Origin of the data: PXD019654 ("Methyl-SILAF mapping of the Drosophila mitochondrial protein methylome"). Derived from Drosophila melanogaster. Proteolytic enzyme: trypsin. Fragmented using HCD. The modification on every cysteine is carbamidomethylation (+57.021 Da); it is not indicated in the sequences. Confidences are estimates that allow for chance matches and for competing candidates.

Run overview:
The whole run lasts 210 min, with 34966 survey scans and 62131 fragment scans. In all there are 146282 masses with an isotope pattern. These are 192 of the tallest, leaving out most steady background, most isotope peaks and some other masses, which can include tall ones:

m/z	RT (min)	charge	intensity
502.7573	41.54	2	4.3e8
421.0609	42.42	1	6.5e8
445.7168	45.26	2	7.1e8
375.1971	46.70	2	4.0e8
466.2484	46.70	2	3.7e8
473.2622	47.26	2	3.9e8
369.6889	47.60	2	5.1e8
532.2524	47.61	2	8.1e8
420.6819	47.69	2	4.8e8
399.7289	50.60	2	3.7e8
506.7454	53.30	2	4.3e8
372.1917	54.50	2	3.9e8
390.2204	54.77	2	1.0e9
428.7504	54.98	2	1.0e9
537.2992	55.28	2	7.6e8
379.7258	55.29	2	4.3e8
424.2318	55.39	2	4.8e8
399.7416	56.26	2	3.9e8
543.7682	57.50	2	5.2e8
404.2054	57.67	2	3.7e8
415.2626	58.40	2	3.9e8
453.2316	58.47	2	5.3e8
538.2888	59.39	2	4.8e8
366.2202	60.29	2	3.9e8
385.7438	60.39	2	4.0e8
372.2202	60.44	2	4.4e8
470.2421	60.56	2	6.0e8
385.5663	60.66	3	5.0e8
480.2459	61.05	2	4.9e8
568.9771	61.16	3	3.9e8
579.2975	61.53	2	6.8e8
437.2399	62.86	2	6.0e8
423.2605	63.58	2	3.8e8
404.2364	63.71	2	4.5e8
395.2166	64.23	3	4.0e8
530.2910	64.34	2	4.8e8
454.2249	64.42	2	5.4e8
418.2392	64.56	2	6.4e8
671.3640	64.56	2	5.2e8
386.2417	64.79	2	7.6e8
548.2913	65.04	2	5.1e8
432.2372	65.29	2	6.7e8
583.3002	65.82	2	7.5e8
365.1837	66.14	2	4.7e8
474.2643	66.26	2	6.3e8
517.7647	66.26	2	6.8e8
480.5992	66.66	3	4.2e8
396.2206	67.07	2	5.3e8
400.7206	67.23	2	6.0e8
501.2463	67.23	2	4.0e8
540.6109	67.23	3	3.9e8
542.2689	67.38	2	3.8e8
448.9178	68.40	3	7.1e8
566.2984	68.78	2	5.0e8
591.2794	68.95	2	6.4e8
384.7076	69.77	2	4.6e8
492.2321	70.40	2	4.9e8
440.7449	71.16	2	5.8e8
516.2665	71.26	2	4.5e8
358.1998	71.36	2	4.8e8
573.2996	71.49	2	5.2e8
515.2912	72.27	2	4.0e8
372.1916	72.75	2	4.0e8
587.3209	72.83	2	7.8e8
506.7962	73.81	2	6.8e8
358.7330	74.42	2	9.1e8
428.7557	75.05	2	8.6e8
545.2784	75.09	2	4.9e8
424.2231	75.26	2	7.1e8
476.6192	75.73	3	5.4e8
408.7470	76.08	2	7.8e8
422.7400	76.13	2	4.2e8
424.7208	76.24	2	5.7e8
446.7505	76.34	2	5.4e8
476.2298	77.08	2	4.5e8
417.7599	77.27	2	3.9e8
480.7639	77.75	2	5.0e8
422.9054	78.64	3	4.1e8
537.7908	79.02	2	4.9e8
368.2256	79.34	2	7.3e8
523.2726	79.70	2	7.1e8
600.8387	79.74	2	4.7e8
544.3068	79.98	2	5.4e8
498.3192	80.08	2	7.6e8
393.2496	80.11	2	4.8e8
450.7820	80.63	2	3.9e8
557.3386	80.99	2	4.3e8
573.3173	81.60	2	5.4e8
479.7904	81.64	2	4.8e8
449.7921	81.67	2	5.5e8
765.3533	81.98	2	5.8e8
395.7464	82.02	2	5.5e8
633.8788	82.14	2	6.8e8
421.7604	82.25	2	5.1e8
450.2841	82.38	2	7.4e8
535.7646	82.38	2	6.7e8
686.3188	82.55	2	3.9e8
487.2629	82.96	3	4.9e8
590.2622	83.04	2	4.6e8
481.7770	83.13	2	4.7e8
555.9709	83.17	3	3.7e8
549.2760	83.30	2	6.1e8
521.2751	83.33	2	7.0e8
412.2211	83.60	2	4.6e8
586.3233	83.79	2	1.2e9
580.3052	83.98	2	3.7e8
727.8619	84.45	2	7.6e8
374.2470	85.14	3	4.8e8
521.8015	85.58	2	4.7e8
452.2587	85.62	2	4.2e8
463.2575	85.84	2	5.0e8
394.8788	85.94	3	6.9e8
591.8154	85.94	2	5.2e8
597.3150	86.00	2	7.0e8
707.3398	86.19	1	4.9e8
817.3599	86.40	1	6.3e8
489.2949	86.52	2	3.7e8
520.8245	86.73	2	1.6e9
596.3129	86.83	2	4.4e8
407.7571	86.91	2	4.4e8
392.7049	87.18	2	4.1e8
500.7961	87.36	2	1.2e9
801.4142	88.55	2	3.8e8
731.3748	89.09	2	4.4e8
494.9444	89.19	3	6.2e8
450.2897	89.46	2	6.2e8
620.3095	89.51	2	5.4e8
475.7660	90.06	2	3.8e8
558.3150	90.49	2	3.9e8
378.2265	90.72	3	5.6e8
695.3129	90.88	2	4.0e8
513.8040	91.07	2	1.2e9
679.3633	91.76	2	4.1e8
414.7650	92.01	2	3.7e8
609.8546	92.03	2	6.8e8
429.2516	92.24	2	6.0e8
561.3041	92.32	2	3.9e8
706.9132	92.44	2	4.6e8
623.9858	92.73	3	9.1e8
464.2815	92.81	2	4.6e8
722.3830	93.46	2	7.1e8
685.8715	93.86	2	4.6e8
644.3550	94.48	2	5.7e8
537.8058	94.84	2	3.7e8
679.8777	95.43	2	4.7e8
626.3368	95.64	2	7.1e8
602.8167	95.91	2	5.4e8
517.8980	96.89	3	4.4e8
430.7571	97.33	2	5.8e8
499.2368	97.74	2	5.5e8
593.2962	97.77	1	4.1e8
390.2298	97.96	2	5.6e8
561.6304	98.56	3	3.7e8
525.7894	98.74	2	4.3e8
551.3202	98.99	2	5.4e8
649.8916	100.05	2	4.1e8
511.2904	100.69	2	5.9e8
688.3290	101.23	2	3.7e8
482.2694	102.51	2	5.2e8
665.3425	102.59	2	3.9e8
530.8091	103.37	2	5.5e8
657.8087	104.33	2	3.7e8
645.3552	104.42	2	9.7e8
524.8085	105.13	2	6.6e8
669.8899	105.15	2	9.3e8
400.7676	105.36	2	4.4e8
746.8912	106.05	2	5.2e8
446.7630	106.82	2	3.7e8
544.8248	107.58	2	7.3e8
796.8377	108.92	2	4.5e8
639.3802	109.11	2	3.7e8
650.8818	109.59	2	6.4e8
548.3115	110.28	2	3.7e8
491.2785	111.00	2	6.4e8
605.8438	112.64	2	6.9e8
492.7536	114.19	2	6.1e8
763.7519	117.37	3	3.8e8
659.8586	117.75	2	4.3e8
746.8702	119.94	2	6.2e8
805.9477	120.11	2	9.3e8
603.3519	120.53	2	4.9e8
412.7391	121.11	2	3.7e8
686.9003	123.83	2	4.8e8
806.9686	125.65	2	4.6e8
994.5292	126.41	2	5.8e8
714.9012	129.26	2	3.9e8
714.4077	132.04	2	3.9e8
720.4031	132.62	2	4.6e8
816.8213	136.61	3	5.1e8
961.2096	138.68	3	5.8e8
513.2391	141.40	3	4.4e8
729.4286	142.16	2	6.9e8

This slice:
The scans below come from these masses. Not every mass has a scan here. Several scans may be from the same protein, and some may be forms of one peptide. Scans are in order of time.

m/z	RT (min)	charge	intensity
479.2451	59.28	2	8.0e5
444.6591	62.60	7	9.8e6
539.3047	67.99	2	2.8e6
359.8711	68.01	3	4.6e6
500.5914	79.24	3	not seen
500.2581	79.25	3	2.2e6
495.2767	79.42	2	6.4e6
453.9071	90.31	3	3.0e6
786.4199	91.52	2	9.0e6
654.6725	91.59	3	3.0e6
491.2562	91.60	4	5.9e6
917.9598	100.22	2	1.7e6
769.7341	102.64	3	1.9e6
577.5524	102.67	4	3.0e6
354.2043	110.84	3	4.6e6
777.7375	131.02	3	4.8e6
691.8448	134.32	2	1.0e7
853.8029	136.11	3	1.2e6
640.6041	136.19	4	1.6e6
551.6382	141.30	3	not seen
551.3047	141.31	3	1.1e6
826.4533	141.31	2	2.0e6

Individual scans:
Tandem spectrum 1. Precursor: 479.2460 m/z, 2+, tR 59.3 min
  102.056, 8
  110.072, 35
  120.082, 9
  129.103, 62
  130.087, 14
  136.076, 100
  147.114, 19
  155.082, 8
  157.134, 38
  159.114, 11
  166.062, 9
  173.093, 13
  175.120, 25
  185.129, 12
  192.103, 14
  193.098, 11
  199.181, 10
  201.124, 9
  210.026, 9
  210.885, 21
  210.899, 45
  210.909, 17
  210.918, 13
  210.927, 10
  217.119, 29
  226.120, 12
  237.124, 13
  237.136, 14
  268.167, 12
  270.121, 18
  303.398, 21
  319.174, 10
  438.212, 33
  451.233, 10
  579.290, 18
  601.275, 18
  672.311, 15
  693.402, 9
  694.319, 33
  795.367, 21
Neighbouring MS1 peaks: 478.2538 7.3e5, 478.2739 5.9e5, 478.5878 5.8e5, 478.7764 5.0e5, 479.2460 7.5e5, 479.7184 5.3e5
Rank 1: ATIAYPAHN [99%]
Protein: Intermembrane lipid transfer protein Vps13 (Vps13, A1Z713)
Annotation:
136.076,imm. Y
110.072,imm. H
438.212,y4+
270.121,y2+
601.275,y5+
672.311,y6+
173.093,b2+
268.167,b3-H2O+
155.082,b2-H2O+
Likely interfering peptide: YTDQFER [z=2] - y1+ 175.120, y3+ 451.233, y4+ 579.290, y5+ 694.319, y6+ 795.367

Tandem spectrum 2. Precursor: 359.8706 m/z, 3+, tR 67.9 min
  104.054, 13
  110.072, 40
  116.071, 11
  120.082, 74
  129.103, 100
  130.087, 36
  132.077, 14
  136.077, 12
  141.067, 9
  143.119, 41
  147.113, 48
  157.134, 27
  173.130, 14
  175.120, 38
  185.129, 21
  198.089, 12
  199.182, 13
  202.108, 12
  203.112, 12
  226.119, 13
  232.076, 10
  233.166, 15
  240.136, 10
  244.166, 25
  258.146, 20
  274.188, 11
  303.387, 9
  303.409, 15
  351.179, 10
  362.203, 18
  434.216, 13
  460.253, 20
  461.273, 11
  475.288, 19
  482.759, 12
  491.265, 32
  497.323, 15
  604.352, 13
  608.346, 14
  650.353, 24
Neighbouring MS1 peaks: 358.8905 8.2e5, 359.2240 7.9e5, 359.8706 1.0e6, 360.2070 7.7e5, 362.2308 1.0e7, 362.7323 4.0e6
Rank 1: IADKNFLEK [99%]
Protein: Larval serum protein 1 gamma chain (Lsp1gamma, P11997)
Annotation:
129.103,y1-H2O+
120.082,imm. F
147.113,y1+
130.087,y1-NH3+
157.134,a2+
650.353,y5+
185.129,b2+
258.146,y2-H2O+
482.759,y8++

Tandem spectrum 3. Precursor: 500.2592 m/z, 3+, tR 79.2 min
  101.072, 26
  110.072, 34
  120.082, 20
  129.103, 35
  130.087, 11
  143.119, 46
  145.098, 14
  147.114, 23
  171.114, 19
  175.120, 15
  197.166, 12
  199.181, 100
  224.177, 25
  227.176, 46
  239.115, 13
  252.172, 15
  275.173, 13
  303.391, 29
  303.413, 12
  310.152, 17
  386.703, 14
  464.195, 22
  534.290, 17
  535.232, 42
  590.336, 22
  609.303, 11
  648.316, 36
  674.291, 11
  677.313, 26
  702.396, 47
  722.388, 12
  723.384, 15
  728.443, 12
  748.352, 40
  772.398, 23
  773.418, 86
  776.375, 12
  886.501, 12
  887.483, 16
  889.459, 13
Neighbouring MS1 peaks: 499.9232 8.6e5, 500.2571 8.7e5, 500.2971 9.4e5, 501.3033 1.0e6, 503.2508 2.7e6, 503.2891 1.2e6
Rank 1: GLTAHEIQLACER via the M+1 peak [99%]
Protein: Peroxisomal membrane protein PEX14 (Pex14, Q9VPB8)
Annotation:
143.119,a2+
535.232,y4+
648.316,y5+
110.072,imm. H
101.072,imm. Q
464.195,y3+
171.114,b2+
310.152,internal TAH
175.120,y1+
889.459,y7+
722.388,b7+
776.375,y6+
609.303,b6+

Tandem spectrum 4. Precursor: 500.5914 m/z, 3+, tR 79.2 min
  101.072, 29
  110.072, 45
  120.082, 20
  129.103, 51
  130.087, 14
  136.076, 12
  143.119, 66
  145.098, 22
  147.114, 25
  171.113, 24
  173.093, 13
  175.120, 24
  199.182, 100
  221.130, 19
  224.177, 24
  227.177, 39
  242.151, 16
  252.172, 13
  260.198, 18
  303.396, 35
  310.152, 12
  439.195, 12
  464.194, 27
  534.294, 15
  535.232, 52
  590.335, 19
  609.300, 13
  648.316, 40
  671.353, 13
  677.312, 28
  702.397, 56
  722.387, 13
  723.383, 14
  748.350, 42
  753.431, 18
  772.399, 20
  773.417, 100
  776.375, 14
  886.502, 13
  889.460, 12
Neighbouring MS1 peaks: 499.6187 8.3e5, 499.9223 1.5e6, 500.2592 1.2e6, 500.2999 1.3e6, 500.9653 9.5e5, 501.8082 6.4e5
Rank 1: GLTAHEIQLACER via the M+2 peak [99%]
Protein: Peroxisomal membrane protein PEX14 (Pex14, Q9VPB8)
Annotation:
143.119,a2+
535.232,y4+
110.072,imm. H
648.316,y5+
101.072,imm. Q
464.194,y3+
175.120,y1+
171.113,b2+
776.375,y6+
609.300,b6+
722.387,b7+
310.152,internal TAH
439.195,internal TAHE
889.460,y7+

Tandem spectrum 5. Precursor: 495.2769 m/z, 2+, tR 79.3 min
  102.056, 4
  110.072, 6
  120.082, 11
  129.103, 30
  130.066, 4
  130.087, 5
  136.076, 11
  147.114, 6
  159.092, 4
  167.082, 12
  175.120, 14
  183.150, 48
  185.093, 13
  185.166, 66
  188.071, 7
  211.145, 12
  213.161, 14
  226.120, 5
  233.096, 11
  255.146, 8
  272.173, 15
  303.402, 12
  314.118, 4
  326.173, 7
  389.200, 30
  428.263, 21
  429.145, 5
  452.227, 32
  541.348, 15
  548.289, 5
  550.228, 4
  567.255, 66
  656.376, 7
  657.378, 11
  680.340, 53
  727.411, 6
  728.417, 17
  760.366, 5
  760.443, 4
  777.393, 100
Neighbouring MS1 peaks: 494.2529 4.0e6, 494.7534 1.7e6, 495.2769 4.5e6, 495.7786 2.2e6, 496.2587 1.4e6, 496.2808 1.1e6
Rank 1: VIPLDYNR [99%]
Protein: Larval serum protein 1 gamma chain (Lsp1gamma, P11997)
Annotation:
777.393,y6+
185.166,a2+
567.255,y4+
680.340,y5+
183.150,internal IP-CO
452.227,y3+
389.200,y6++
175.120,y1+
213.161,b2+
211.145,internal IP
136.076,imm. Y
326.173,internal PLD
760.366,y6-NH3+
550.228,y4-NH3+
Likely interfering peptide: EMADLGVPR [z=2] - y2+ 272.173, y4+ 428.263, y5+ 541.348, y6+ 656.376, y7+ 727.411

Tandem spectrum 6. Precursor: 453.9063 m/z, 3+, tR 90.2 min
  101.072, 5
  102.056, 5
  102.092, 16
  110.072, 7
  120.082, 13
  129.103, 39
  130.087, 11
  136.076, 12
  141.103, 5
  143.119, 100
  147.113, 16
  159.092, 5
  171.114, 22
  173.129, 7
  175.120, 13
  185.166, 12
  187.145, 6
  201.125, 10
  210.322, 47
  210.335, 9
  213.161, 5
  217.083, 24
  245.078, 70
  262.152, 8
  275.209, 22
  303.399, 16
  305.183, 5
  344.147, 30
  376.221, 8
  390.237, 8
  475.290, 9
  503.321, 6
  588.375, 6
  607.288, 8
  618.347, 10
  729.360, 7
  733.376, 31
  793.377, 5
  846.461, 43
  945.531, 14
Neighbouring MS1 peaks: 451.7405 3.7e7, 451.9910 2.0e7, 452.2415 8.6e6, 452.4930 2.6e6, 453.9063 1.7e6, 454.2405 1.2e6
Rank 1: AVDEVLDDIDKK [99%]
Protein: Peroxisomal membrane protein PEX14 (Pex14, Q9VPB8)
Annotation:
143.119,a2+
245.078,internal DE
846.461,y7+
129.103,y1-H2O+
733.376,y6+
344.147,internal VDE
217.083,internal DE-CO
171.114,b2+
275.209,y2+
147.113,y1+
945.531,y8+
185.166,internal VL-CO
130.087,y1-NH3+
618.347,y5+
390.237,y3+
503.321,y4+
213.161,internal VL
102.056,imm. E

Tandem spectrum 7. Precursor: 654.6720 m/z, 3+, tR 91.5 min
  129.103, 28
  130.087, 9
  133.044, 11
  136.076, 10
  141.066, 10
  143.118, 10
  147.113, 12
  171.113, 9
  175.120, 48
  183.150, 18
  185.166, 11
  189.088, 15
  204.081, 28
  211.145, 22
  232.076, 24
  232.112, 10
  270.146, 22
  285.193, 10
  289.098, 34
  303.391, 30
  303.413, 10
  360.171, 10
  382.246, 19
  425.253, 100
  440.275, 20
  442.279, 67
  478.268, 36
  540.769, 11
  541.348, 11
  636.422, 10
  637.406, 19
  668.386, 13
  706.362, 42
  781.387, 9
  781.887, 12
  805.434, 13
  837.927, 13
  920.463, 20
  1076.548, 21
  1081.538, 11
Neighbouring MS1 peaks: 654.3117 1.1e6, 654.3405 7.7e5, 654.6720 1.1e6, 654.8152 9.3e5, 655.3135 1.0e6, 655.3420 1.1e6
Rank 1: TSVLSGDSGYEVVLDHRK [90%]
Protein: Lethal (2) k14505, isoform A (l(2)k14505, Q9VID7)
Annotation:
425.253,y7-NH3++
129.103,y1-H2O+
270.146,b3-H2O+
440.275,y3+
189.088,b2+
668.386,y5+
837.927,y15++
147.113,y1+
781.887,y14++ isotope
136.076,imm. Y
781.387,y14++
130.087,y1-NH3+
Likely interfering peptide: CAGVDVPMPYAK [z=2] - b2+ 232.076, b3+ 289.098, y4+ 478.268, y6+ 706.362, y7+ 805.434, y8+ 920.463, y10+ 1076.548

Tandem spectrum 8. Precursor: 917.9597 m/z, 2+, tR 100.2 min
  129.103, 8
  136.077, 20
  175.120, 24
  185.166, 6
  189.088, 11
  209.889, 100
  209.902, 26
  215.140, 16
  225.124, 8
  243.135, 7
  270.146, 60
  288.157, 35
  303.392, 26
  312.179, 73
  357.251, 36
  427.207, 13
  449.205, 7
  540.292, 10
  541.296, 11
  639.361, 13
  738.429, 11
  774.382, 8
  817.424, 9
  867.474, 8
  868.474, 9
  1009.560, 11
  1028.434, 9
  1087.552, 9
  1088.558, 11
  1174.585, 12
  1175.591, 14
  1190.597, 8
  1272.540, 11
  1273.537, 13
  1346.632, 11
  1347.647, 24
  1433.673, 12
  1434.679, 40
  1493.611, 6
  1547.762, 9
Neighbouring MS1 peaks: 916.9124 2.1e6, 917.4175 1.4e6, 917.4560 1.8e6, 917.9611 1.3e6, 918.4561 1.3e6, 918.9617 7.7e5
Rank 1: TSVLSGDSGYEVVLDHR via the M+1 peak [99%]
Protein: Lethal (2) k14505, isoform A (l(2)k14505, Q9VID7)
Annotation:
312.179,y2+
270.146,b3-H2O+
1434.679,y13+ isotope
288.157,b3+
1347.647,y12+ isotope
175.120,y1+
136.077,imm. Y
1175.591,y10+ isotope
427.207,y3+
639.361,y5+
1433.673,y13+
1174.585,y10+
1088.558,y9+ isotope
189.088,b2+
1346.632,y12+
541.296,y4+ isotope
738.429,y6+
540.292,y4+
868.474,y7+ isotope
1087.552,y9+
867.474,y7+
449.205,internal GYEV

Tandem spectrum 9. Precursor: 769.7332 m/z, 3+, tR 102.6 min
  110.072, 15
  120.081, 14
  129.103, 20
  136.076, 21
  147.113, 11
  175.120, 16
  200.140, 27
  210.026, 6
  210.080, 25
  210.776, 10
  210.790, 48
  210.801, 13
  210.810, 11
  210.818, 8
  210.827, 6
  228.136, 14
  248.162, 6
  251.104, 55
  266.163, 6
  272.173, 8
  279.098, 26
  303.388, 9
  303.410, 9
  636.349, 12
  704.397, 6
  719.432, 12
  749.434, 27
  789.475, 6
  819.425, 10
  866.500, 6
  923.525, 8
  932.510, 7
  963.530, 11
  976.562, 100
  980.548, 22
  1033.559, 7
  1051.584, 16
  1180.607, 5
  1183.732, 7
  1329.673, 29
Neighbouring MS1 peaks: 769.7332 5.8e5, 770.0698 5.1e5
Rank 1: LNHKPFNFEFTIDSDKVQK [90%]
Protein: Larval serum protein 1 gamma chain (Lsp1gamma, P11997)
Annotation:
200.140,a2+
129.103,y1-H2O+
110.072,imm. H
120.081,imm. F
228.136,b2+
147.113,y1+
819.425,y7+
932.510,y8+
1033.559,y9+
704.397,y6+

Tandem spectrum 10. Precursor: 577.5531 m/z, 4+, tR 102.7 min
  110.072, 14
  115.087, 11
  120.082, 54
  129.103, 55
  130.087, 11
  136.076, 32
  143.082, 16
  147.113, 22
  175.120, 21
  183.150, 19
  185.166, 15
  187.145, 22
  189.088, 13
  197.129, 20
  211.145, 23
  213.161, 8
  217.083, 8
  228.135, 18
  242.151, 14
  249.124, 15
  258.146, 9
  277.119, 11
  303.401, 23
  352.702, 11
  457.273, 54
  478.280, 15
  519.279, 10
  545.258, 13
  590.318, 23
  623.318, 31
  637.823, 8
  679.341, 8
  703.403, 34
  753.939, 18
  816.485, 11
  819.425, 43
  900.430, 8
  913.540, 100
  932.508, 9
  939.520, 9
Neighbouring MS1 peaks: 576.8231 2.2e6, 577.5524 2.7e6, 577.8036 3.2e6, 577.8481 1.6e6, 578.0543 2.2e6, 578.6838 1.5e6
The same neutral mass as scan 9, in a different charge state and at about the same time. Recurring here: that scan's b2+, y1+, y7+ and y8+.
Rank 1: LNHKPFNFEFTIDSDKVQK [90%]
Protein: Larval serum protein 1 gamma chain (Lsp1gamma, P11997)
Annotation:
129.103,y1-H2O+
120.082,imm. F
819.425,y7+
147.113,y1+
228.135,b2+
110.072,imm. H
352.702,y6++
130.087,y1-NH3+
932.508,y8+
258.146,y2-NH3+
679.341,b11-H2O++
637.823,b10++
Likely interfering peptide: AAVPLLAGVESK [z=2] - b2+ 143.082, b3+ 242.151, y5+ 519.279, y6+ 590.318, y7+ 703.403, y8+ 816.485, y9+ 913.540

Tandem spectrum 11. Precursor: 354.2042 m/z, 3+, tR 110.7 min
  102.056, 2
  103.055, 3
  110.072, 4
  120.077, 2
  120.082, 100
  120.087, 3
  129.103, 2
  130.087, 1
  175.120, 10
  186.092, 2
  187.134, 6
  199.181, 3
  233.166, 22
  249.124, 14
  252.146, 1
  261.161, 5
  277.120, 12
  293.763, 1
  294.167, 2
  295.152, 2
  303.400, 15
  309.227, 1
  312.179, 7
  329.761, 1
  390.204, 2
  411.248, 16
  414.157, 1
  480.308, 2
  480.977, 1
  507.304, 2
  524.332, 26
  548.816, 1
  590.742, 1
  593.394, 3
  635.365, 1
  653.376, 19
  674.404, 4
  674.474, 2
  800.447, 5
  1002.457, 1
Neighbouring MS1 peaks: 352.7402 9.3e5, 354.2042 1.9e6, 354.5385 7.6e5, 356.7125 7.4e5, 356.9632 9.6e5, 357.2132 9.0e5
Rank 1: FLFEIVHR [99%]
Protein: Larval serum protein 1 gamma chain (Lsp1gamma, P11997)
Annotation:
120.082,imm. F
524.332,y4+
233.166,a2+
653.376,y5+
411.248,y3+
249.124,internal FE-CO
277.120,internal FE
175.120,y1+
312.179,y2+
800.447,y6+
261.161,b2+
110.072,imm. H
102.056,imm. E
295.152,y2-NH3+
507.304,y4-NH3+
390.204,internal LFE
294.167,y2-H2O+
635.365,y5-H2O+

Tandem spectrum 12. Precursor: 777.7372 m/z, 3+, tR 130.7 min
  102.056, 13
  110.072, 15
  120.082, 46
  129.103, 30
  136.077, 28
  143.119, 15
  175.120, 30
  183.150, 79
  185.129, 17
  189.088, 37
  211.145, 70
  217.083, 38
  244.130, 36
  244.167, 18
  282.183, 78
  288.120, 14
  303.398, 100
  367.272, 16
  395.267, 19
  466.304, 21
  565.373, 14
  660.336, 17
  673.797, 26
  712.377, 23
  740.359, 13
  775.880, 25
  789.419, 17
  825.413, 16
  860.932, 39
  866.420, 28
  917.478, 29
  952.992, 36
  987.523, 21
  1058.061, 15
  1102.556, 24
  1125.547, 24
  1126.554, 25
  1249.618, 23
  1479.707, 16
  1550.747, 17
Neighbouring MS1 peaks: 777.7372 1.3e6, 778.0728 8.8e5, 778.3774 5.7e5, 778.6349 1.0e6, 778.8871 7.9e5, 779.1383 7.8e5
Rank 1: SEPLAIAVATEFDAQKENIER [99%]
Protein: Lethal (2) k14505, isoform A (l(2)k14505, Q9VID7)
Annotation:
282.183,internal PLA
120.082,imm. F
860.932,y15++
217.083,b2+
189.088,a2+
952.992,y17++
175.120,y1+
917.478,y16++
775.880,y13++
1102.556,y9+
1249.618,y10+
987.523,y8+
466.304,internal PLAIA
395.267,internal PLAI
1550.747,y13+
660.336,y5+
825.413,y14++
1479.707,y12+
1058.061,y19++
565.373,internal PLAIAV
740.359,y12++
102.056,imm. E

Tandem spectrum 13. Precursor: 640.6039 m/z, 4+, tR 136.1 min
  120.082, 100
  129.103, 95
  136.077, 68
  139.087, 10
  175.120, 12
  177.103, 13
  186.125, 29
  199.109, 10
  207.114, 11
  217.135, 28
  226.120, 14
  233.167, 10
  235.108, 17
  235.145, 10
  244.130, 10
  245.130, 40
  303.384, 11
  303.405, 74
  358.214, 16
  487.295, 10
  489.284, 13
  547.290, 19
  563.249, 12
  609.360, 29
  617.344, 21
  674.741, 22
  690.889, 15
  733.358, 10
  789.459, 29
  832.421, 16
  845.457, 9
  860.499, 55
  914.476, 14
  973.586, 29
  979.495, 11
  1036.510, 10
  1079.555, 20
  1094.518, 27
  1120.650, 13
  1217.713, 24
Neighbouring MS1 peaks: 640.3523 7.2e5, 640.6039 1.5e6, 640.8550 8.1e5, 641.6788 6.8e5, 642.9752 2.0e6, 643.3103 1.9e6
Rank 1: KNFVQIDSFVYPFIAGTNTIKR via the M+1 peak [99%]
Protein: Larval serum protein 1 gamma chain (Lsp1gamma, P11997)
Annotation:
120.082,imm. F
136.077,imm. Y
860.499,y8+
245.130,internal PF
609.360,y11++
973.586,y9+
789.459,y7+
217.135,internal PF-CO
1217.713,y11+
617.344,b5+
1079.555,b9+
235.108,internal SF
358.214,y6-NH3++
690.889,y12++
914.476,b8-H2O+
226.120,b2-NH3+
489.284,b4+
1120.650,y10+
175.120,y1+
207.114,internal SF-CO
487.295,y9++
845.457,b7+

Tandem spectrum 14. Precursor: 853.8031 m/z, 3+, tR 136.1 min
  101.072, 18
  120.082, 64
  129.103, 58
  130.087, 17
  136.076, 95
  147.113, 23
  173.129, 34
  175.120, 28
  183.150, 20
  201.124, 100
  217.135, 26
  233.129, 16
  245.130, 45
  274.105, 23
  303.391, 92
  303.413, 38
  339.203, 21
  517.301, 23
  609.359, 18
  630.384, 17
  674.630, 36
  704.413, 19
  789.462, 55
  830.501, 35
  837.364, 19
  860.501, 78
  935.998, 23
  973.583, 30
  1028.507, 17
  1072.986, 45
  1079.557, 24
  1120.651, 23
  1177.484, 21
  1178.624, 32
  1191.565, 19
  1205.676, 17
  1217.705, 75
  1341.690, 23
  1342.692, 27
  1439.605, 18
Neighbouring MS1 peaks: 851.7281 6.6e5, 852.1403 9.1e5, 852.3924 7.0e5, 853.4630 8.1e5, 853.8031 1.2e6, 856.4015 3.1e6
Rank 1: KNFVQIDSFVYPFIAGTNTIKR via the M+1 peak [90%]
Protein: Larval serum protein 1 gamma chain (Lsp1gamma, P11997)
Annotation:
136.076,imm. Y
860.501,y8+
1217.705,y11+
120.082,imm. F
789.462,y7+
1178.624,b10+
973.583,y9+
175.120,y1+
1342.692,b11+ isotope
1079.557,b9+
1120.651,y10+
1341.690,b11+
609.359,y11++
101.072,imm. Q

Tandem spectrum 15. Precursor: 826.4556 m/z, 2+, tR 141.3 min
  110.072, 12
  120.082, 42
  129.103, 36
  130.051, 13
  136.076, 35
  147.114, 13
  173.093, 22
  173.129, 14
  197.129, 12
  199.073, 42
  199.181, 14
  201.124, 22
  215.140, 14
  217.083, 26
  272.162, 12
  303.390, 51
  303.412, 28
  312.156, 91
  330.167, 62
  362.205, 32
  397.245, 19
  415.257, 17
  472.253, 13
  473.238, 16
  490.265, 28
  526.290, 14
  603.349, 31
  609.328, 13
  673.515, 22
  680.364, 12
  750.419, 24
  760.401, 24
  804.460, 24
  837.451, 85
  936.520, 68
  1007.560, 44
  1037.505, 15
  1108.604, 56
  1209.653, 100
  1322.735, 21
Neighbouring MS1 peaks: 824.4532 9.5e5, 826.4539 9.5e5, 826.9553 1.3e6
Rank 1: ESLITTAVSFLQNTK [99%]
Protein: Peroxisomal membrane protein PEX14 (Pex14, Q9VPB8)
Annotation:
1209.653,y11+
312.156,b3-H2O+
837.451,y7+
936.520,y8+
330.167,b3+
1108.604,y10+
1007.560,y9+
199.073,b2-H2O+
120.082,imm. F
129.103,y1-H2O+
362.205,y3+
603.349,y5+
490.265,y4+
217.083,b2+
750.419,y6+
173.093,internal TA
201.124,internal SL
1322.735,y12+
415.257,internal SLIT
473.238,y4-NH3+
173.129,internal SL-CO
526.290,b5-H2O+
215.140,internal IT
147.114,y1+
472.253,y4-H2O+
197.129,internal IT-H2O
272.162,internal TAV

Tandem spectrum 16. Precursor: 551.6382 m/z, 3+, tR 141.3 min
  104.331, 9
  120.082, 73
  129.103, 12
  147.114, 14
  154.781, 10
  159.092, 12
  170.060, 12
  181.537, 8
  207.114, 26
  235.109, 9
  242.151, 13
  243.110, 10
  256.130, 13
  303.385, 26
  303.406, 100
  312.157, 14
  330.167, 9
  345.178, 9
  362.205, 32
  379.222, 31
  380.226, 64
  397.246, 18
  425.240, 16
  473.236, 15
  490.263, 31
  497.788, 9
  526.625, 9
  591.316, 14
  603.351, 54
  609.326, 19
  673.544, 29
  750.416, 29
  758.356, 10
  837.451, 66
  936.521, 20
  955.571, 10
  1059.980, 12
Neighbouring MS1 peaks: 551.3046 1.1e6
Rank 1: ESLITTAVSFLQNTK via the M+1 peak [99%]
Protein: Peroxisomal membrane protein PEX14 (Pex14, Q9VPB8)
Annotation:
120.082,imm. F
837.451,y7+
603.351,y5+
362.205,y3+
490.263,y4+
750.416,y6+
207.114,internal SF-CO
936.521,y8+
425.240,b4-H2O+
473.236,y4-NH3+
147.114,y1+
312.157,b3-H2O+
242.151,internal LQ
129.103,y1-H2O+
243.110,internal QN
330.167,b3+
345.178,y3-NH3+
235.109,internal SF

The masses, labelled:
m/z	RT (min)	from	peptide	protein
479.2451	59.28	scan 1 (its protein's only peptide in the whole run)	ATIAYPAHN	Vps13 (rests on one peptide)
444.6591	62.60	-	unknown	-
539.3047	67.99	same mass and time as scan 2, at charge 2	IADKNFLEK	Lsp1gamma
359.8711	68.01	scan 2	IADKNFLEK	Lsp1gamma
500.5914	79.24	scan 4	GLTAHEIQLACER via the M+2 peak	Pex14
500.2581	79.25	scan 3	GLTAHEIQLACER via the M+1 peak	Pex14
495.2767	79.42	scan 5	VIPLDYNR	Lsp1gamma
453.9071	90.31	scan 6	AVDEVLDDIDKK	Pex14
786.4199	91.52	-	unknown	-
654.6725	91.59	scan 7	TSVLSGDSGYEVVLDHRK	Lethal (2) k14505, isoform A (Q9VID7)
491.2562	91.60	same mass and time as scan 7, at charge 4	TSVLSGDSGYEVVLDHRK	Lethal (2) k14505, isoform A (Q9VID7)
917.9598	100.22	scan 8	TSVLSGDSGYEVVLDHR via the M+1 peak	Lethal (2) k14505, isoform A (Q9VID7)
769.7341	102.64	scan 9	LNHKPFNFEFTIDSDKVQK	Lsp1gamma
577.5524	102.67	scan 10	LNHKPFNFEFTIDSDKVQK	Lsp1gamma
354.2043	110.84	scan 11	FLFEIVHR	Lsp1gamma
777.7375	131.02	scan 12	SEPLAIAVATEFDAQKENIER	Lethal (2) k14505, isoform A (Q9VID7)
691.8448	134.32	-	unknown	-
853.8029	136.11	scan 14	KNFVQIDSFVYPFIAGTNTIKR via the M+1 peak	Lsp1gamma
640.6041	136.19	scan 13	KNFVQIDSFVYPFIAGTNTIKR via the M+1 peak	Lsp1gamma
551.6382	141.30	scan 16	ESLITTAVSFLQNTK via the M+1 peak	Pex14
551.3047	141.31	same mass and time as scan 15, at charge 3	ESLITTAVSFLQNTK	Pex14
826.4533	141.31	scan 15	ESLITTAVSFLQNTK	Pex14

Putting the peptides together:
- Scans 2, 5, 9, 10, 11, 13 and 14: 5 peptides of Larval serum protein 1 gamma chain (Lsp1gamma, P11997). These scans cover residues 26-34, 37-44, 559-577 and 594-623 of its 772 residues.
- Scans 3, 4, 6, 15 and 16: 3 peptides of Peroxisomal membrane protein PEX14 (Pex14, Q9VPB8). These scans cover residues 35-49, 66-78 and 153-164 of its 280 residues.
- Scans 7, 8 and 12: 3 peptides of Lethal (2) k14505, isoform A (l(2)k14505, Q9VID7). These scans cover residues 44-61 and 74-94 of its 279 residues.